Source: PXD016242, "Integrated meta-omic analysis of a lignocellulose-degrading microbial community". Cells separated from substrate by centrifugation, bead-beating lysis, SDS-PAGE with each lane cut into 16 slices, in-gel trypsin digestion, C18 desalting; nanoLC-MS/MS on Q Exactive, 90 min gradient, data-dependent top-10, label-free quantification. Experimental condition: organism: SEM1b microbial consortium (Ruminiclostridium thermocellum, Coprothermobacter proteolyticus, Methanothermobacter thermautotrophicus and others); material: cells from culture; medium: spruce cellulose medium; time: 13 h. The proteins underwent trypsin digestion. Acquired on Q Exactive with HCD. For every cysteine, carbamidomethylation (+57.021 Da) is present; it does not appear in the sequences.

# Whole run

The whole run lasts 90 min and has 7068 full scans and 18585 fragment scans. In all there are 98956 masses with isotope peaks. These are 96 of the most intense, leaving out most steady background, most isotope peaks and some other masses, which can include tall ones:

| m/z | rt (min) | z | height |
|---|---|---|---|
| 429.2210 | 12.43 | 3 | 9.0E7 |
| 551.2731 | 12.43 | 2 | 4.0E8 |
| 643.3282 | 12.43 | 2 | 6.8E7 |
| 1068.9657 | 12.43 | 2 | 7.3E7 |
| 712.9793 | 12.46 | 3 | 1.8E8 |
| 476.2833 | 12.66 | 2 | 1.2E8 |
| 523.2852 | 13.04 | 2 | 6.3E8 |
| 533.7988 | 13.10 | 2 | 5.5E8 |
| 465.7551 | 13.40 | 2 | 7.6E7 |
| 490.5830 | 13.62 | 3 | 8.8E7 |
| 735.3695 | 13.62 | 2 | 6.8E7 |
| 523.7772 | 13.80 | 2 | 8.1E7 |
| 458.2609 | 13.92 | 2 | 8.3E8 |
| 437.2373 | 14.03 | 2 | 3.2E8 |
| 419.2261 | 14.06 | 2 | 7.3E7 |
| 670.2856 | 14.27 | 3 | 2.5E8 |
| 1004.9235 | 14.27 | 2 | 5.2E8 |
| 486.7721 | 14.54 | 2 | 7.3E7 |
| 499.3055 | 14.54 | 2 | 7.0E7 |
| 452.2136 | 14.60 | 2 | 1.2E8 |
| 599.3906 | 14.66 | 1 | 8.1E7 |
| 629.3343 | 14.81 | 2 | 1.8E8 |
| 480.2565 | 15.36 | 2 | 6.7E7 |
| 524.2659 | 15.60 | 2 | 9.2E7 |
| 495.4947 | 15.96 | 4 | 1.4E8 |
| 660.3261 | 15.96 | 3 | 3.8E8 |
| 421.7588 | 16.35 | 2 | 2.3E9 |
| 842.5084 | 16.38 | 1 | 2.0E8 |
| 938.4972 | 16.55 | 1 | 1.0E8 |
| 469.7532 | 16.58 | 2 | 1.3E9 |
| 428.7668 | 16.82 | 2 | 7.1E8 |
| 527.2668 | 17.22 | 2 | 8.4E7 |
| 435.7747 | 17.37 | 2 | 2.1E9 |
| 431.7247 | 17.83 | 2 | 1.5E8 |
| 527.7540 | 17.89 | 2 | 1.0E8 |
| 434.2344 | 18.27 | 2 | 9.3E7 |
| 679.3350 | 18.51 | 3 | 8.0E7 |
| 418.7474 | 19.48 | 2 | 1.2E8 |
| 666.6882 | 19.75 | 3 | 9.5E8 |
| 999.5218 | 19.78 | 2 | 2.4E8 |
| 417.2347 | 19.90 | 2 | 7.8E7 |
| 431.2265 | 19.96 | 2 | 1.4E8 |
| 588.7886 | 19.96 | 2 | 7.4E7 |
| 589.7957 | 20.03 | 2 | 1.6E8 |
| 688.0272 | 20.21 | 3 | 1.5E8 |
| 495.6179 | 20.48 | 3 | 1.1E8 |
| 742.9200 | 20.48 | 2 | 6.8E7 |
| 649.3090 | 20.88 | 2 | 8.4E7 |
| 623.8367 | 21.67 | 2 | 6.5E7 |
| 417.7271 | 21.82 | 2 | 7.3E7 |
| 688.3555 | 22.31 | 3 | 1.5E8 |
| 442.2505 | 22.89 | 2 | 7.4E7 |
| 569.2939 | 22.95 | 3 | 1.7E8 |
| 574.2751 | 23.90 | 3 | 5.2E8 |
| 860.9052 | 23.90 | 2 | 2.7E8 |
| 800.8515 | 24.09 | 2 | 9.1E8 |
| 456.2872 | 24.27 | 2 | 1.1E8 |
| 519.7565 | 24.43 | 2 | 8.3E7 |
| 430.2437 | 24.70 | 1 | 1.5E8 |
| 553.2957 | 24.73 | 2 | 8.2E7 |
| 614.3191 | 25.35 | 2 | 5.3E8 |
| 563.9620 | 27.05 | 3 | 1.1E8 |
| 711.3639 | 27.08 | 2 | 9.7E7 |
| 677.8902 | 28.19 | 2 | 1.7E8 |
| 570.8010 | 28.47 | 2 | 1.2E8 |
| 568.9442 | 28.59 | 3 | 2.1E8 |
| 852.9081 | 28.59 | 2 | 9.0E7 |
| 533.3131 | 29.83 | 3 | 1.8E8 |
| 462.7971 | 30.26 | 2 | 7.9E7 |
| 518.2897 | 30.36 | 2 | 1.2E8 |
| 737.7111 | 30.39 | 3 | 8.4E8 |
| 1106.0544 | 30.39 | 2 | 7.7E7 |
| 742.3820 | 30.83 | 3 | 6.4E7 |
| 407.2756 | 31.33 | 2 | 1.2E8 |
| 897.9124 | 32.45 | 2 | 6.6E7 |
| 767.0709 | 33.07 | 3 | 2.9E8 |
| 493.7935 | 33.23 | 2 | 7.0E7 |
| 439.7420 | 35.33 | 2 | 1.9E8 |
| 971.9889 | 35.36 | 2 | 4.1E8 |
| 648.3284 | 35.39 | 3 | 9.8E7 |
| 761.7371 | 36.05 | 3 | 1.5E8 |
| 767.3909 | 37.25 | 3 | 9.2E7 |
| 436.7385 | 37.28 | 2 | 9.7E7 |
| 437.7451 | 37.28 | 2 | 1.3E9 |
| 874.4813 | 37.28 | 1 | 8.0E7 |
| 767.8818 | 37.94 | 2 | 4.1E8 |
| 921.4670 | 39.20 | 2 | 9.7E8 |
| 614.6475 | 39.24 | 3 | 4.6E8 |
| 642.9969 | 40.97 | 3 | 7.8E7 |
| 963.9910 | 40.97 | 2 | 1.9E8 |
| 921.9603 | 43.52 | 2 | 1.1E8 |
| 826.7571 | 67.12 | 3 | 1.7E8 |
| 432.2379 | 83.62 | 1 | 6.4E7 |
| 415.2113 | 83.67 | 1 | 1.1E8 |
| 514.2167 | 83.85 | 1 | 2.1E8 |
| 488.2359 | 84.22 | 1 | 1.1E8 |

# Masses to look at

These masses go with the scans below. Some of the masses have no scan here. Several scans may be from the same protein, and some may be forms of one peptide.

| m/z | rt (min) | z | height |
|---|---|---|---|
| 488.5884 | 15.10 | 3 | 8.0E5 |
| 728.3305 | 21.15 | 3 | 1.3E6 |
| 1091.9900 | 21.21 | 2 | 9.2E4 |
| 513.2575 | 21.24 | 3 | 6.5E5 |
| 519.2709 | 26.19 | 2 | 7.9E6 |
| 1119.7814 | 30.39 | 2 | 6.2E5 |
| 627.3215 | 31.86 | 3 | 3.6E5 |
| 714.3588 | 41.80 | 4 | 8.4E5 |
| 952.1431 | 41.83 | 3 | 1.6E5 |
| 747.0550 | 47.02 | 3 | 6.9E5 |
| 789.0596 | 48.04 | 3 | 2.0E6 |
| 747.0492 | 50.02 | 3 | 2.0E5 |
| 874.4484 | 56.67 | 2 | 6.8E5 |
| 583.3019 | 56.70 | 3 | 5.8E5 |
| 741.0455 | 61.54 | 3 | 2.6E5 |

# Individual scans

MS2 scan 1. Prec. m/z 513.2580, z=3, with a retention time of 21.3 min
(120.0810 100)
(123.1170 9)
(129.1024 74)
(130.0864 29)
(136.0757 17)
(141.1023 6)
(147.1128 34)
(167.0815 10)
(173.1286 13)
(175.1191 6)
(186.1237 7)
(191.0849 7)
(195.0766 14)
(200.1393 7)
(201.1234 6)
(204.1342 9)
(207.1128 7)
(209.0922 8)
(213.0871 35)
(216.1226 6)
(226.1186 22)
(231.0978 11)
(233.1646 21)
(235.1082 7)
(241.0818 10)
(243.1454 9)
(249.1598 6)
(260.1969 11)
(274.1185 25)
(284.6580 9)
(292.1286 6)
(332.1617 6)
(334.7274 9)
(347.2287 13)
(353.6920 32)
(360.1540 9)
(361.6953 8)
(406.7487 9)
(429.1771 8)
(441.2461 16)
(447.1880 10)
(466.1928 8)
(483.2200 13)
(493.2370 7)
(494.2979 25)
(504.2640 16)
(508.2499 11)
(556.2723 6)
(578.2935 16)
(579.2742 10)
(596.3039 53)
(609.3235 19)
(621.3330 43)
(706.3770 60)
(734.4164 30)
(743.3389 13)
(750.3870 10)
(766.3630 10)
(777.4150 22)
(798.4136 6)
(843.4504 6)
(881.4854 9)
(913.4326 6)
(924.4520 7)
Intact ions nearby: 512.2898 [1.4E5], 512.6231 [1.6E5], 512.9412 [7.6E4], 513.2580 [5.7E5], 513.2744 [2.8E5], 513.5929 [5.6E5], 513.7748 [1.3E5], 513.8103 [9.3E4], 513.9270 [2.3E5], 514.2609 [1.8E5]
Call: EENKIM(ox)APDFSLK [confident]
Protein: Alkyl hydroperoxide reductase/ Thiol specific antioxidant/ Mal allergen (Cthe_1947, A3DGT6, Acetivibrio thermocellus)
Labelled peaks:
immonium F 120.0810
y1-H2O 129.1024
y1-NH3 130.0864
y1 147.1128
int. SL-CO 173.1286
int. SL 201.1234
int. FS-CO 207.1128
int. PD 213.0871
a2 231.0978
int. FS 235.1082
b2-H2O 241.0818
int. NK 243.1454
y2 260.1969
int. IM(ox)A 332.1617
y3 347.2287
y6++ 353.6920
int. PDF 360.1540
int. PDFS 447.1880
b4-H2O 483.2200
y4 494.2979
b5-H2O 596.3039
y5 609.3235
y6 706.3770
b6-H2O 743.3389
y7 777.4150
y8 924.4520

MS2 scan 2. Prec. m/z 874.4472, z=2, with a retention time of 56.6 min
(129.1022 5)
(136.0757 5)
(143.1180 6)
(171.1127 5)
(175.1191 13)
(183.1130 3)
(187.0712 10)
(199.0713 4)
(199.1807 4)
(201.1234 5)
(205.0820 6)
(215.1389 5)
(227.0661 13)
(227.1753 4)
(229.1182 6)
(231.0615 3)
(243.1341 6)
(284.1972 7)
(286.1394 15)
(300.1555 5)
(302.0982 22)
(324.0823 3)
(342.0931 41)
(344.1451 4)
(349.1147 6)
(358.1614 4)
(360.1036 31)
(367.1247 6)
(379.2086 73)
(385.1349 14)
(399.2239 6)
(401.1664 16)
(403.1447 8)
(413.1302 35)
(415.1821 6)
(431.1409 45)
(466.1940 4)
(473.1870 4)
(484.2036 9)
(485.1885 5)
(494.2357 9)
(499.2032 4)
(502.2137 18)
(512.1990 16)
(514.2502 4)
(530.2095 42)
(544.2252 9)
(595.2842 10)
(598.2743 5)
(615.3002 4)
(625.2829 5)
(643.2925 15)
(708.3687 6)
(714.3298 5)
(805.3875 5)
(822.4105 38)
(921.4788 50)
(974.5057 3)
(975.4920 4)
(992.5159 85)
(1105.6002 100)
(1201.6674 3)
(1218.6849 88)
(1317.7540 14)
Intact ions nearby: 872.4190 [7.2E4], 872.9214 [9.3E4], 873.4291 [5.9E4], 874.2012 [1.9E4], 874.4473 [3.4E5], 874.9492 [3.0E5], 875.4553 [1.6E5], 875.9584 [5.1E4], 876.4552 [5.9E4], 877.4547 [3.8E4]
Call: EDDAVILAVNLTDGFR [confident]
Protein: Alkyl hydroperoxide reductase/ Thiol specific antioxidant/ Mal allergen (Cthe_1947, A3DGT6, Acetivibrio thermocellus)
Labelled peaks:
int. AV-CO 143.1180
int. AV 171.1127
y1 175.1191
int. DA 187.0712
int. IL-CO 199.1807
int. LT 215.1389
b2-H2O 227.0661
int. IL 227.1753
int. DD 231.0615
int. AVI 284.1972
int. DAV 286.1394
int. DDA 302.0982
b3-H2O 342.0931
b3 360.1036
y3 379.2086
int. DAVI 399.2239
int. DDAV 401.1664
a4 403.1447
b4-H2O 413.1302
b4 431.1409
y4 494.2357
a5 502.2137
b5-H2O 512.1990
b5 530.2095
y5 595.2842
a6 615.3002
b6-H2O 625.2829
b6 643.2925
y6 708.3687
y7-NH3 805.3875
y7 822.4105
y8 921.4788
y9-H2O 974.5057
y9-NH3 975.4920
y9 992.5159
y10 1105.6002
y11-NH3 1201.6674
y11 1218.6849
y12 1317.7540

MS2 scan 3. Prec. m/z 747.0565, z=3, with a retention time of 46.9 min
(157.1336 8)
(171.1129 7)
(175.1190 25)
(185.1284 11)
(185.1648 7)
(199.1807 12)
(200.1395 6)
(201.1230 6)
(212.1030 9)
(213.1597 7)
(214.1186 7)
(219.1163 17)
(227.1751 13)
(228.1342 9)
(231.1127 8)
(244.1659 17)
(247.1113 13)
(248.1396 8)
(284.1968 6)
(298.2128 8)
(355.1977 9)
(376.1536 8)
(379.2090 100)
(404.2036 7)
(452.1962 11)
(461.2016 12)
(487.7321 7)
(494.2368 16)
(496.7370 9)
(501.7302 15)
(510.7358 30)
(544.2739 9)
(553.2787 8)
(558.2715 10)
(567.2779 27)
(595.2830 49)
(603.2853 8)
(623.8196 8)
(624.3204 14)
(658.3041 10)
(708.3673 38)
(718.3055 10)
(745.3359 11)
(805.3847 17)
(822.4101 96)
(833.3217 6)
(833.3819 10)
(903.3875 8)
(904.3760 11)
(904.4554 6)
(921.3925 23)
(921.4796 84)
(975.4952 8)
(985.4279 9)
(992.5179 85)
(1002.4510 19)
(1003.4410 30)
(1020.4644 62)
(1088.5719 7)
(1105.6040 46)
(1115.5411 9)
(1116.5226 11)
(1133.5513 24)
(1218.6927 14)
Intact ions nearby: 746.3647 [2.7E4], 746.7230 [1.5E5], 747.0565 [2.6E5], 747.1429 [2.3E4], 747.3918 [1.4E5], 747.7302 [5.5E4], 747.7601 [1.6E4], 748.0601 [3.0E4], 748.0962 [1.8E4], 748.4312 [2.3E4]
Call: QFSKEDDAVILAVNLTDGFR selected as M+1 [confident]
Protein: Alkyl hydroperoxide reductase/ Thiol specific antioxidant/ Mal allergen (Cthe_1947, A3DGT6, Acetivibrio thermocellus)
Labelled peaks:
int. LA-CO 157.1336
int. AV 171.1129
y1 175.1190
int. LA 185.1284
int. VI-CO 185.1648
int. IL-CO 199.1807
int. NL-CO 200.1395
int. VI 213.1597
int. VN 214.1186
int. IL 227.1751
int. NL 228.1342
a2 248.1396
int. AVI 284.1968
int. ILA 298.2128
y3 379.2090
b8-H2O++ 452.1962
b8++ 461.2016
y4 494.2368
b9-H2O++ 501.7302
b9++ 510.7358
b10-H2O++ 558.2715
b10++ 567.2779
y5 595.2830
b11++ 623.8196
b11++ 13C 624.3204
y6 708.3673
b6-NH3 718.3055
y7-NH3 805.3847
y7 822.4101
b8-H2O 903.3875
b8-NH3 904.3760
y8-NH3 904.4554
b8 921.3925
y8 921.4796
y9-NH3 975.4952
y9 992.5179
b9-H2O 1002.4510
b9-NH3 1003.4410
b9 1020.4644
y10-NH3 1088.5719
y10 1105.6040
b10-H2O 1115.5411
b10-NH3 1116.5226
b10 1133.5513
y11 1218.6927

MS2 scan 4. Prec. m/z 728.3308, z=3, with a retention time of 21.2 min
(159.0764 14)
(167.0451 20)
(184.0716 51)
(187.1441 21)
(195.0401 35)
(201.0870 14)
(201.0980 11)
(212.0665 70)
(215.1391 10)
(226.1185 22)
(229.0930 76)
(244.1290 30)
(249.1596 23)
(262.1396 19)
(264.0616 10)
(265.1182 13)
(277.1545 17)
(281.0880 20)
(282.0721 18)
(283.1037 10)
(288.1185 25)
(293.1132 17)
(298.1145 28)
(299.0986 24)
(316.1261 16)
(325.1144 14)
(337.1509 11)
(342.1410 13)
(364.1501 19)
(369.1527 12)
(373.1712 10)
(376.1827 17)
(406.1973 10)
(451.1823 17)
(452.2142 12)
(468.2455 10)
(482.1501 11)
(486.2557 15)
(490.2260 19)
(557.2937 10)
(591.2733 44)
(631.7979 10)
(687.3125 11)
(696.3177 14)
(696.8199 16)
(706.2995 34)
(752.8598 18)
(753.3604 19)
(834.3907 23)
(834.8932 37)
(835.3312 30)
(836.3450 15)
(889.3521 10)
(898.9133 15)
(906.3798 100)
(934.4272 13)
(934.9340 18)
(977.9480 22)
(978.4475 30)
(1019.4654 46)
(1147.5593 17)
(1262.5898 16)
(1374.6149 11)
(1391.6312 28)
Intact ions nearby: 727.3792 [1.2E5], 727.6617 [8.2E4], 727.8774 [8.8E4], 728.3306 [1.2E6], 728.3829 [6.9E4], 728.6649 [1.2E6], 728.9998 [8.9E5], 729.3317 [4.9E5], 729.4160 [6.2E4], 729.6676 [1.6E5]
Call: NNSAEYIEDKIAEDTNNDK [confident]
Protein: Alkyl hydroperoxide reductase/ Thiol specific antioxidant/ Mal allergen (Cthe_1947, A3DGT6, Acetivibrio thermocellus)
Labelled peaks:
int. SA 159.0764
int. AE 201.0870
a2 201.0980
b2-NH3 212.0665
b2 229.0930
y2-H2O 244.1290
int. YI-CO 249.1596
y2 262.1396
int. EY-CO 265.1182
int. YI 277.1545
int. SAE 288.1185
int. EY 293.1132
b3-H2O 298.1145
b3-NH3 299.0986
b3 316.1261
int. AEY 364.1501
b4-H2O 369.1527
int. EDK 373.1712
y3 376.1827
int. EYI 406.1973
int. SAEY 451.1823
int. IEDK 486.2557
y4 490.2260
y5 591.2733
y11++ 631.7979
y12-H2O++ 687.3125
y12++ 696.3177
y12++ 13C 696.8199
y6 706.2995
y13++ 752.8598
y13++ 13C 753.3604
y14++ 834.3907
y14++ 13C 834.8932
y8-NH3 889.3521
y15++ 898.9133
y8 906.3798
y16++ 934.4272
y16++ 13C 934.9340
y17++ 977.9480
y17++ 13C 978.4475
y9 1019.4654
y10 1147.5593
y11 1262.5898
y12 1391.6312

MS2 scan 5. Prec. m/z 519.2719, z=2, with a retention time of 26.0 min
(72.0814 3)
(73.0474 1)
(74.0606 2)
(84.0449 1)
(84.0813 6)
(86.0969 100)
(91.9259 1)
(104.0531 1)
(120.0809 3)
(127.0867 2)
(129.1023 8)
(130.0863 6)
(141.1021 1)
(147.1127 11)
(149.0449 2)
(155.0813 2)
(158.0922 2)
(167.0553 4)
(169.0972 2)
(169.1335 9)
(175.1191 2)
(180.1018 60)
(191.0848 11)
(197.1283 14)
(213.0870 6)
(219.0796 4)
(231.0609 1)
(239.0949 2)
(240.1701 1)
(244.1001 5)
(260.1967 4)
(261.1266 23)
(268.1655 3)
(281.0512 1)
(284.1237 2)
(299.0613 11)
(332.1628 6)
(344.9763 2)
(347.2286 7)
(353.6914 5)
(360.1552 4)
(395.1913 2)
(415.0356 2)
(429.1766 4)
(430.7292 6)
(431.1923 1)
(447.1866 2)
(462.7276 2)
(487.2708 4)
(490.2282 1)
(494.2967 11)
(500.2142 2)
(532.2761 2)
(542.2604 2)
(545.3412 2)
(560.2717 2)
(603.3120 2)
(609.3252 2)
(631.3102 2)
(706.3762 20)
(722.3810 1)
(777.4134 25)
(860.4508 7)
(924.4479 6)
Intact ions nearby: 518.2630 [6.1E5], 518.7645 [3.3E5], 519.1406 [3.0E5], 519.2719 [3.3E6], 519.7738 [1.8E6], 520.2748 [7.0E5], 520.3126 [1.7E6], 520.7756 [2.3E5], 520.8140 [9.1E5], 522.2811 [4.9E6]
Compared with scan 1, the neutral mass is about 500.22 Da lighter. Recurring here: that scan's y2, y3, y4, y5, y6, y6++, y7 and y8.
Call: IM(ox)APDFSLK [confident]
Protein: Alkyl hydroperoxide reductase/ Thiol specific antioxidant/ Mal allergen (Cthe_1947, A3DGT6, Acetivibrio thermocellus)
Labelled peaks:
immonium K-NH3 84.0813
immonium L/I 86.0969
immonium M 104.0531
immonium F 120.0809
y1-H2O 129.1023
y1-NH3 130.0863
int. AP-CO 141.1021
y1 147.1127
int. AP 169.0972
int. M(ox)A-CO 191.0848
b2-CH4SO 197.1283
int. PD 213.0870
int. M(ox)A 219.0796
y2 260.1967
b2 261.1266
b3-CH4SO 268.1655
int. APD 284.1237
b3 332.1628
y3 347.2286
y6++ 353.6914
int. PDF 360.1552
y8-CH4SO++ 430.7292
int. APDF 431.1923
int. PDFS 447.1866
y8++ 462.7276
precursor-CH4SO++ 487.2708
y4 494.2967
int. PDFSL 560.2717
y5 609.3252
y6 706.3762
y7 777.4134
y8-CH4SO 860.4508
y8 924.4479

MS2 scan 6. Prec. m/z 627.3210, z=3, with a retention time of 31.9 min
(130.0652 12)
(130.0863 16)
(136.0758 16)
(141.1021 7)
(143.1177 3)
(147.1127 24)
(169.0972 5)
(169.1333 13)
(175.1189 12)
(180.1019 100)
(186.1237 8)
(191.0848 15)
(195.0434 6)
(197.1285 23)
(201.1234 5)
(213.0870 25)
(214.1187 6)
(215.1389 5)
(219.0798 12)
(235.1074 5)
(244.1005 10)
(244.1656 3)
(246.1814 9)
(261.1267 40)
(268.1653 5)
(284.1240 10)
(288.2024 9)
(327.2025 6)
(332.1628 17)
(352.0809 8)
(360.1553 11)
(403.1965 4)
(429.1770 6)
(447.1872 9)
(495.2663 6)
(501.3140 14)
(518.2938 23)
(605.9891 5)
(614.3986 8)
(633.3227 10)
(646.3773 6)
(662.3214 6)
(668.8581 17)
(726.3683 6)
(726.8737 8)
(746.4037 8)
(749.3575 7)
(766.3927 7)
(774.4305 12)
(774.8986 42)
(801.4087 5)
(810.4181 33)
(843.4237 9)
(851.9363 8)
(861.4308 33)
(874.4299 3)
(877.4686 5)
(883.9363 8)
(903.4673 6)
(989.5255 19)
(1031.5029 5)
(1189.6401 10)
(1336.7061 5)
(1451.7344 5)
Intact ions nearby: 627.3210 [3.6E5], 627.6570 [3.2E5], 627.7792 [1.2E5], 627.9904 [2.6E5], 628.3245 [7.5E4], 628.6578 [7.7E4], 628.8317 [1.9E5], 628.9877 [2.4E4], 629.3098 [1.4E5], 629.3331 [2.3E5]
Against scan 5, the neutral mass is about 842.41 Da heavier. Shared peaks include that scan's b2, b3 and y1. Moved by the same mass, divided by the ion's charge: scan 5's y3 to 1189.6401 (y11 here), y4 to 1336.7061 (y12 here), y5 to 1451.7344 (y13 here), y6++ to 774.8986 (y14++ here), y8++ to 883.9363 (y16++ here).
Call: IM(ox)APDFSLKDLDGNTVK [confident]
Protein: Alkyl hydroperoxide reductase/ Thiol specific antioxidant/ Mal allergen (Cthe_1947, A3DGT6, Acetivibrio thermocellus)
Labelled peaks:
y1-NH3 130.0863
int. AP-CO 141.1021
y1 147.1127
int. AP 169.0972
int. M(ox)A-CO 191.0848
b2-CH4SO 197.1285
int. SL 201.1234
int. PD 213.0870
int. M(ox)A 219.0798
int. FS 235.1074
y2 246.1814
b2 261.1267
b3-CH4SO 268.1653
int. APD 284.1240
b3 332.1628
int. PDF 360.1553
int. PDFS 447.1872
y9++ 495.2663
y5 518.2938
precursor-CH4SO+++ 605.9891
y6 633.3227
y12++ 668.8581
y13++ 726.3683
y13++ 13C 726.8737
y7 746.4037
y14-NH3++ 766.3927
y14++ 774.8986
y15-H2O++ 801.4087
y15++ 810.4181
y8-H2O 843.4237
y16-CH4SO++ 851.9363
y8 861.4308
y16++ 883.9363
y9 989.5255
y11 1189.6401
y12 1336.7061
y13 1451.7344

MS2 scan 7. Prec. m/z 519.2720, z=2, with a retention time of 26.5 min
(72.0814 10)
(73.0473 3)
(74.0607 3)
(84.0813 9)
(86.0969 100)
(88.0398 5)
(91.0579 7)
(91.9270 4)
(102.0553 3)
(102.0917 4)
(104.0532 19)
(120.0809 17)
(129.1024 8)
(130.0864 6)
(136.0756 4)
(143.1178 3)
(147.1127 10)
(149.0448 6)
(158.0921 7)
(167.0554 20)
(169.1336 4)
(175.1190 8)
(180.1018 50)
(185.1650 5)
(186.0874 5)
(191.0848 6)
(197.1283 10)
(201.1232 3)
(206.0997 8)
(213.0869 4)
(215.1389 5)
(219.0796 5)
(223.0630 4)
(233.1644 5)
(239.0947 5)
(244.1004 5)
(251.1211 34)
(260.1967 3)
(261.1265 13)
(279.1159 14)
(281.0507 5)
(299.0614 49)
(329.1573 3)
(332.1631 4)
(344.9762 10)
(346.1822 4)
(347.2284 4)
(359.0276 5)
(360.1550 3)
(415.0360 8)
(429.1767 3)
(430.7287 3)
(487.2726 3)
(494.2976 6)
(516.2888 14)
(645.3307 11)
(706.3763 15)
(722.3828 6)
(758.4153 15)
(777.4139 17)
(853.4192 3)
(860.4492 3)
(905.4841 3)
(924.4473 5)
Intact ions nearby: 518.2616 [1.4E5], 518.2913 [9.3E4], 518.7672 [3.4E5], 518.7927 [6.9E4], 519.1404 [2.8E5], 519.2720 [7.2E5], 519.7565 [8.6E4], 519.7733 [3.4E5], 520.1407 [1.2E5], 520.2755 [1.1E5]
The same precursor as scan 5 and at about the same time. The peaks in common include that scan's b3, y1, y2, y3, y4, y6, y7 and y8.
Call: IM(ox)APDFSLK [confident]
Protein: Alkyl hydroperoxide reductase/ Thiol specific antioxidant/ Mal allergen (Cthe_1947, A3DGT6, Acetivibrio thermocellus)
Labelled peaks:
immonium K-NH3 84.0813
immonium L/I 86.0969
immonium D 88.0398
immonium M 104.0532
immonium F 120.0809
y1-H2O 129.1024
y1-NH3 130.0864
y1 147.1127
b2-CH4SO 197.1283
y2 260.1967
b2 261.1265
b3 332.1631
y3 347.2284
int. PDF 360.1550
precursor-CH4SO++ 487.2726
y4 494.2976
y6 706.3763
y7 777.4139
y8-CH4SO 860.4492
y8 924.4473

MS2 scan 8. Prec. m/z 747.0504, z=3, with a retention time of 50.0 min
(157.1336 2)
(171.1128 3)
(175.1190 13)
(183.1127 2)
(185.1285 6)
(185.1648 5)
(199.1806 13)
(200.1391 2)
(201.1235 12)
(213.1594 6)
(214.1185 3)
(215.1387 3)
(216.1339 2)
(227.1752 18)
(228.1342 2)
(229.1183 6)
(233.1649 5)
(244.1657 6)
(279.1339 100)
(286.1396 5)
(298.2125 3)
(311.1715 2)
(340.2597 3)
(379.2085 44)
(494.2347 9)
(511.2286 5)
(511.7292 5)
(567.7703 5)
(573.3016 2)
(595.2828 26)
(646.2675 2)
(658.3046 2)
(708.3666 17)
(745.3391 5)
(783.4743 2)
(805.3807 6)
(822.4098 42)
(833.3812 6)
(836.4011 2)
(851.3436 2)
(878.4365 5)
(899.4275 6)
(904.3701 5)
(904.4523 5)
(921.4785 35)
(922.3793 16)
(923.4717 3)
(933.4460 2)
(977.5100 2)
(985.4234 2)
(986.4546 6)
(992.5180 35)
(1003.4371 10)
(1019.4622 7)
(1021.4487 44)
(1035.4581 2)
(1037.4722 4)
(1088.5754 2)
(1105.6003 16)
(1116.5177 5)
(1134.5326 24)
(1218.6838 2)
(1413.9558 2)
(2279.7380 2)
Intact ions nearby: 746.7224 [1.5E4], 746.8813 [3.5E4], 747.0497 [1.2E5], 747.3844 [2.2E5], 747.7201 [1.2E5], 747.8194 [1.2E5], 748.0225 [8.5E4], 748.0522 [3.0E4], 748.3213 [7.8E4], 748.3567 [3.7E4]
Compared with scan 2, this peptide measures about 491.25 Da heavier. The peaks in common include that scan's y4, y5, y6, y7, y8, y9, y10 and y11. Shifted by that mass: that scan's b3 to 851.3436 (b7 here), b4 to 922.3793 (b8 here), b5 to 1021.4487 (b9 here), b6 to 1134.5326 (b10 here).
Call: Q(deam)FSKEDDAVILAVNLTDGFR [confident]
Protein: Alkyl hydroperoxide reductase/ Thiol specific antioxidant/ Mal allergen (Cthe_1947, A3DGT6, Acetivibrio thermocellus)
Labelled peaks:
int. LA-CO 157.1336
int. AV 171.1128
y1 175.1190
int. LA 185.1285
int. VI-CO 185.1648
int. IL-CO 199.1806
int. NL-CO 200.1391
int. VI 213.1594
int. VN 214.1185
int. LT 215.1387
int. SK 216.1339
int. IL 227.1752
int. NL 228.1342
int. DAV 286.1396
int. ILA 298.2125
y3 379.2085
y4 494.2347
b9++ 511.2286
b9++ 13C 511.7292
b10++ 567.7703
y5 595.2828
y6 708.3666
y7-NH3 805.3807
y7 822.4098
b7 851.3436
b8-H2O 904.3701
y8-NH3 904.4523
y8 921.4785
b8 922.3793
y9 992.5180
b9-H2O 1003.4371
b9 1021.4487
y10-NH3 1088.5754
y10 1105.6003
b10-H2O 1116.5177
b10 1134.5326
y11 1218.6838

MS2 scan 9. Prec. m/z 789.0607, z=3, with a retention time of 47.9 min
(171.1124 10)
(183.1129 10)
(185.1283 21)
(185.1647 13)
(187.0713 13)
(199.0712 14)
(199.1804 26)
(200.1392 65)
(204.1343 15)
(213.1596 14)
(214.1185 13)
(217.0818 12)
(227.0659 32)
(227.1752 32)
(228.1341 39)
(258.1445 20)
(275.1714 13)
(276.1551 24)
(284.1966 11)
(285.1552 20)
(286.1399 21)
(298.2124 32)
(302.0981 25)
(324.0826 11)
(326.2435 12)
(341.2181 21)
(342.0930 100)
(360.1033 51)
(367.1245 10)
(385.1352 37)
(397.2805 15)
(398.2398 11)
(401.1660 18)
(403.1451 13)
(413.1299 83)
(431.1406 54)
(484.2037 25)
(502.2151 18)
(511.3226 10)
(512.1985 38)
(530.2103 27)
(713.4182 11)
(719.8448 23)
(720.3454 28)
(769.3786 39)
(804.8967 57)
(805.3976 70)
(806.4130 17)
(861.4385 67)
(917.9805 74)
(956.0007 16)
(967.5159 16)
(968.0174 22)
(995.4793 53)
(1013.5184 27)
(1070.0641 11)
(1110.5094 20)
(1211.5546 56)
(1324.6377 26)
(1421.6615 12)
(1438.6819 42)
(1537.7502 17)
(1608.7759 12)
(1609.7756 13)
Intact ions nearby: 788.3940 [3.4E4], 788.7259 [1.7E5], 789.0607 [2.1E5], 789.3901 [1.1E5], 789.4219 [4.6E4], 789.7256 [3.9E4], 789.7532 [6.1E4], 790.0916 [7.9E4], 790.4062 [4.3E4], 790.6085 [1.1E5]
Call: EDDAVILAVNLTDGFRETEEK selected as M+1 [confident]
Protein: Alkyl hydroperoxide reductase/ Thiol specific antioxidant/ Mal allergen (Cthe_1947, A3DGT6, Acetivibrio thermocellus)
Labelled peaks:
int. AV 171.1124
int. LA 185.1283
int. VI-CO 185.1647
int. DA 187.0713
int. IL-CO 199.1804
int. NL-CO 200.1392
int. VI 213.1596
int. VN 214.1185
a2 217.0818
b2-H2O 227.0659
int. IL 227.1752
int. NL 228.1341
y2-H2O 258.1445
y2 276.1551
int. AVI 284.1966
int. AVN 285.1552
int. DAV 286.1399
int. ILA 298.2124
int. DDA 302.0981
int. VIL 326.2435
b3-H2O 342.0930
b3 360.1033
int. AVIL 397.2805
int. LAVN 398.2398
int. DDAV 401.1660
a4 403.1451
b4-H2O 413.1299
b4 431.1406
a5 502.2151
b5-H2O 512.1985
b5 530.2103
y12++ 719.8448
y12++ 13C 720.3454
y13++ 769.3786
y14++ 804.8967
y14++ 13C 805.3976
y15++ 861.4385
y16++ 917.9805
y17++ 967.5159
y17++ 13C 968.0174
y8 995.4793
y9 1110.5094
y10 1211.5546
y11 1324.6377
y12-NH3 1421.6615
y12 1438.6819
y13 1537.7502
y14 1608.7759
y14 13C 1609.7756

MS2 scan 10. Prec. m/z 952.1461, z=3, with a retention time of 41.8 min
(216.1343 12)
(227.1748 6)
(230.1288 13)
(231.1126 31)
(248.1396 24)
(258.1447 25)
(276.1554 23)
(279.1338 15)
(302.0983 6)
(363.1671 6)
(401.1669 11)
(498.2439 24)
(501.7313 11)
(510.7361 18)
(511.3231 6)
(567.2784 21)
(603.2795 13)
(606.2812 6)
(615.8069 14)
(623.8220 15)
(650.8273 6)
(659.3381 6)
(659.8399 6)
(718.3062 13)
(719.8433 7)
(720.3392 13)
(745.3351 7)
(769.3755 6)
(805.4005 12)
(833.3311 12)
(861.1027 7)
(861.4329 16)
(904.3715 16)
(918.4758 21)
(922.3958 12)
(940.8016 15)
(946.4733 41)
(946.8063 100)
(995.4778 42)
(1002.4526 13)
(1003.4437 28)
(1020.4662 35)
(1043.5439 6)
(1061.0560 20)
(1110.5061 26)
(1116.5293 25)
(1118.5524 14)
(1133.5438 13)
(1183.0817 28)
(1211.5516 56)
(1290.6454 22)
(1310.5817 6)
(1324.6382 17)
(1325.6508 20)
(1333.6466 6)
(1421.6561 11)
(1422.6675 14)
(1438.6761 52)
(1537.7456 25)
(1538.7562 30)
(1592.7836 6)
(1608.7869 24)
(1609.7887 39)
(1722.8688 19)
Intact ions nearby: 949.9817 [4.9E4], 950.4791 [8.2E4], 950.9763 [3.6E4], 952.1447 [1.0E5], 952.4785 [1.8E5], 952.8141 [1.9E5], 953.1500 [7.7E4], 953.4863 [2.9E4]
Call: QFSKEDDAVILAVNLTDGFRETEEK [probable]
Protein: Alkyl hydroperoxide reductase/ Thiol specific antioxidant/ Mal allergen (Cthe_1947, A3DGT6, Acetivibrio thermocellus)
Labelled peaks:
int. SK 216.1343
int. IL 227.1748
a2 248.1396
y2-H2O 258.1447
y2 276.1554
int. DDA 302.0983
b3 363.1671
int. DDAV 401.1669
y8++ 498.2439
b9-H2O++ 501.7313
b9++ 510.7361
b10++ 567.2784
b5-NH3 603.2795
y10++ 606.2812
b11++ 623.8220
b12-NH3++ 650.8273
b12++ 659.3381
b12++ 13C 659.8399
b6-NH3 718.3062
y12++ 719.8433
y13++ 769.3755
b7-NH3 833.3311
y15++ 861.4329
b8-NH3 904.3715
precursor-NH3+++ 946.4733
precursor-NH3+++ 13C 946.8063
y8 995.4778
b9-H2O 1002.4526
b9-NH3 1003.4437
b9 1020.4662
y9 1110.5061
b10-NH3 1116.5293
b10 1133.5438
y10 1211.5516
y11 1324.6382
y11 13C 1325.6508
y12-NH3 1421.6561
y12-NH3 13C 1422.6675
y12 1438.6761
y13 1537.7456
y13 13C 1538.7562
y14 1608.7869
y14 13C 1609.7887

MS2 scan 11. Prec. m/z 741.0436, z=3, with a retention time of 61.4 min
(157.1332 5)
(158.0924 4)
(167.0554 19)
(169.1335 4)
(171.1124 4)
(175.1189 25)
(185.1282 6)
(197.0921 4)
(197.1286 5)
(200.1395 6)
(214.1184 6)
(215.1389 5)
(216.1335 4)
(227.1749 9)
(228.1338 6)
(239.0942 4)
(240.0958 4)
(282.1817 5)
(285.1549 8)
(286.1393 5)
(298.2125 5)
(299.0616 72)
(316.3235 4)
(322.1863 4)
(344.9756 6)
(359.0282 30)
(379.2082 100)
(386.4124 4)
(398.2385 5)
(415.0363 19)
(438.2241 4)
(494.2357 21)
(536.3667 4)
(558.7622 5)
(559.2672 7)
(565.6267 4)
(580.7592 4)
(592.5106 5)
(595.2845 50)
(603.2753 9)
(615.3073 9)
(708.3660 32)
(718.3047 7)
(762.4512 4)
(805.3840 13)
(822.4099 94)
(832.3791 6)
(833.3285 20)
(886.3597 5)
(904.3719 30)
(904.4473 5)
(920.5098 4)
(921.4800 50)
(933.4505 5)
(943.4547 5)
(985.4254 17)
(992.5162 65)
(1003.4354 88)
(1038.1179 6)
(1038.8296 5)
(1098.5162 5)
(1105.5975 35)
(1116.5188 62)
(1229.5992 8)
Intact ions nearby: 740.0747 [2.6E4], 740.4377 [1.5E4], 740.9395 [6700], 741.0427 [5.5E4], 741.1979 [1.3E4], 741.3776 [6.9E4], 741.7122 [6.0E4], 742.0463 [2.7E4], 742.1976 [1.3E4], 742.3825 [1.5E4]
Against scan 8, the neutral mass is about 18.02 Da lighter. Recurring here: that scan's y3, y4, y5, y6, y7, y8, y9 and y10. Moved by the same mass, divided by the ion's charge: scan 8's b7 to 833.3285, b8 to 904.3719, b9 to 1003.4354, b10 to 1116.5188, b10++ to 558.7622.
Call: (pyro)-QFSKEDDAVILAVNLTDGFR [confident]
Protein: Alkyl hydroperoxide reductase/ Thiol specific antioxidant/ Mal allergen (Cthe_1947, A3DGT6, Acetivibrio thermocellus)
Labelled peaks:
int. LA-CO 157.1332
y1-NH3 158.0924
int. AV 171.1124
y1 175.1189
int. LA 185.1282
int. LT-H2O 197.1286
int. NL-CO 200.1395
int. VN 214.1184
int. LT 215.1389
int. SK 216.1335
int. IL 227.1749
int. NL 228.1338
int. AVN 285.1549
int. DAV 286.1393
int. ILA 298.2125
y2 322.1863
y3 379.2082
int. LAVN 398.2385
y4 494.2357
b10++ 558.7622
b10++ 13C 559.2672
y5 595.2845
b5 603.2753
b11++ 615.3073
y6 708.3660
b6 718.3047
y7-NH3 805.3840
y7 822.4099
b7 833.3285
b8-H2O 886.3597
b8 904.3719
y8-NH3 904.4473
y8 921.4800
b9-H2O 985.4254
y9 992.5162
b9 1003.4354
b10-H2O 1098.5162
y10 1105.5975
b10 1116.5188
b11 1229.5992

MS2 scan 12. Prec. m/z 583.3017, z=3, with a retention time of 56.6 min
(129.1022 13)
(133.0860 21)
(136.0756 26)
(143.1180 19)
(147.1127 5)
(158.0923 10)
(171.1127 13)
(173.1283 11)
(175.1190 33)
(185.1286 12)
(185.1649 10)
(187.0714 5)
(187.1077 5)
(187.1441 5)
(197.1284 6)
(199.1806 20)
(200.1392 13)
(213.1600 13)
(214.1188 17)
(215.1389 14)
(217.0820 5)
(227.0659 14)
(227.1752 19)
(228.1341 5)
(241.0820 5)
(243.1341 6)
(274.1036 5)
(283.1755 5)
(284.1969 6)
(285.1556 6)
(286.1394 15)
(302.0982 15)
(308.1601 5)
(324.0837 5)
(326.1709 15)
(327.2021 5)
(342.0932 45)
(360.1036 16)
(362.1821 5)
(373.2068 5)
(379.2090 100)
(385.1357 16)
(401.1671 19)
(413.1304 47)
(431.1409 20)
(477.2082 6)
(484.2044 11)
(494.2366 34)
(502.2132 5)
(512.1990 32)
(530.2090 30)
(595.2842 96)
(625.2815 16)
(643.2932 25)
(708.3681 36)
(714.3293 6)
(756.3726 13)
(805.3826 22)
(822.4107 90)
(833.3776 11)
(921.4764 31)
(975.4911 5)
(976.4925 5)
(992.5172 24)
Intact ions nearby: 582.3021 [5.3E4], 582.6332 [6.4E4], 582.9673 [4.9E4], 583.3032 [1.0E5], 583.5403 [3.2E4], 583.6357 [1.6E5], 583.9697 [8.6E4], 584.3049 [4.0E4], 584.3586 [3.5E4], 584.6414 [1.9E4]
Same neutral mass as scan 2, at another charge and at about the same time. Shared peaks include that scan's y1, y3, y4, y5, y6, y7, y8 and y9.
Call: EDDAVILAVNLTDGFR [confident]
Protein: Alkyl hydroperoxide reductase/ Thiol specific antioxidant/ Mal allergen (Cthe_1947, A3DGT6, Acetivibrio thermocellus)
Labelled peaks:
int. AV-CO 143.1180
y1-NH3 158.0923
int. AV 171.1127
y1 175.1190
int. LA 185.1286
int. VI-CO 185.1649
int. DA 187.0714
int. LT-CO 187.1441
int. LT-H2O 197.1284
int. IL-CO 199.1806
int. NL-CO 200.1392
int. VI 213.1600
int. VN 214.1188
int. LT 215.1389
a2 217.0820
b2-H2O 227.0659
int. IL 227.1752
int. NL 228.1341
int. TDG 274.1036
int. AVI 284.1969
int. AVN 285.1556
int. DAV 286.1394
int. DDA 302.0982
int. VNL 327.2021
b3-H2O 342.0932
b3 360.1036
y3-NH3 362.1821
y3 379.2090
int. DDAV 401.1671
b4-H2O 413.1304
b4 431.1409
y4-NH3 477.2082
y4 494.2366
a5 502.2132
b5-H2O 512.1990
b5 530.2090
y5 595.2842
b6-H2O 625.2815
b6 643.2932
y6 708.3681
b7 756.3726
y7-NH3 805.3826
y7 822.4107
y8 921.4764
y9-NH3 975.4911
y9-NH3 13C 976.4925
y9 992.5172

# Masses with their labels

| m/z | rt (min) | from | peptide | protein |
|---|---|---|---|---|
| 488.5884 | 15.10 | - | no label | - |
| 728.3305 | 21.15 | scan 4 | NNSAEYIEDKIAEDTNNDK | Alkyl hydroperoxide reductase/ Thiol specific antioxidant/ Mal allergen (A3DGT6) |
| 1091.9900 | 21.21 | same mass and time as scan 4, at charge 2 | NNSAEYIEDKIAEDTNNDK | Alkyl hydroperoxide reductase/ Thiol specific antioxidant/ Mal allergen (A3DGT6) |
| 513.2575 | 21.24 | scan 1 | EENKIM(ox)APDFSLK | Alkyl hydroperoxide reductase/ Thiol specific antioxidant/ Mal allergen (A3DGT6) |
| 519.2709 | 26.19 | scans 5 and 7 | IM(ox)APDFSLK | Alkyl hydroperoxide reductase/ Thiol specific antioxidant/ Mal allergen (A3DGT6) |
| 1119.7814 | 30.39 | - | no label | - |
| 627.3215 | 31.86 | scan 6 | IM(ox)APDFSLKDLDGNTVK | Alkyl hydroperoxide reductase/ Thiol specific antioxidant/ Mal allergen (A3DGT6) |
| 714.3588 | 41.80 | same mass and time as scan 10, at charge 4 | QFSKEDDAVILAVNLTDGFRETEEK | Alkyl hydroperoxide reductase/ Thiol specific antioxidant/ Mal allergen (A3DGT6) |
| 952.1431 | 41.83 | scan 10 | QFSKEDDAVILAVNLTDGFRETEEK | Alkyl hydroperoxide reductase/ Thiol specific antioxidant/ Mal allergen (A3DGT6) |
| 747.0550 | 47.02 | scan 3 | QFSKEDDAVILAVNLTDGFR selected as M+1 | Alkyl hydroperoxide reductase/ Thiol specific antioxidant/ Mal allergen (A3DGT6) |
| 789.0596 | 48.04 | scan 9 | EDDAVILAVNLTDGFRETEEK selected as M+1 | Alkyl hydroperoxide reductase/ Thiol specific antioxidant/ Mal allergen (A3DGT6) |
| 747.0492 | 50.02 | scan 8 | Q(deam)FSKEDDAVILAVNLTDGFR | Alkyl hydroperoxide reductase/ Thiol specific antioxidant/ Mal allergen (A3DGT6) |
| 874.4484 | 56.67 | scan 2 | EDDAVILAVNLTDGFR | Alkyl hydroperoxide reductase/ Thiol specific antioxidant/ Mal allergen (A3DGT6) |
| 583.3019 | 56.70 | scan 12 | EDDAVILAVNLTDGFR | Alkyl hydroperoxide reductase/ Thiol specific antioxidant/ Mal allergen (A3DGT6) |
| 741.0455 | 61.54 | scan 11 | (pyro)-QFSKEDDAVILAVNLTDGFR | Alkyl hydroperoxide reductase/ Thiol specific antioxidant/ Mal allergen (A3DGT6) |

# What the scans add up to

- Scans 1, 2, 3, 4, 5, 6, 7, 8, 9, 10, 11 and 12: 8 peptides of Alkyl hydroperoxide reductase/ Thiol specific antioxidant/ Mal allergen (Cthe_1947, A3DGT6, Acetivibrio thermocellus). These scans cover residues 28-46, 56-76 and 110-134 of its 198 residues.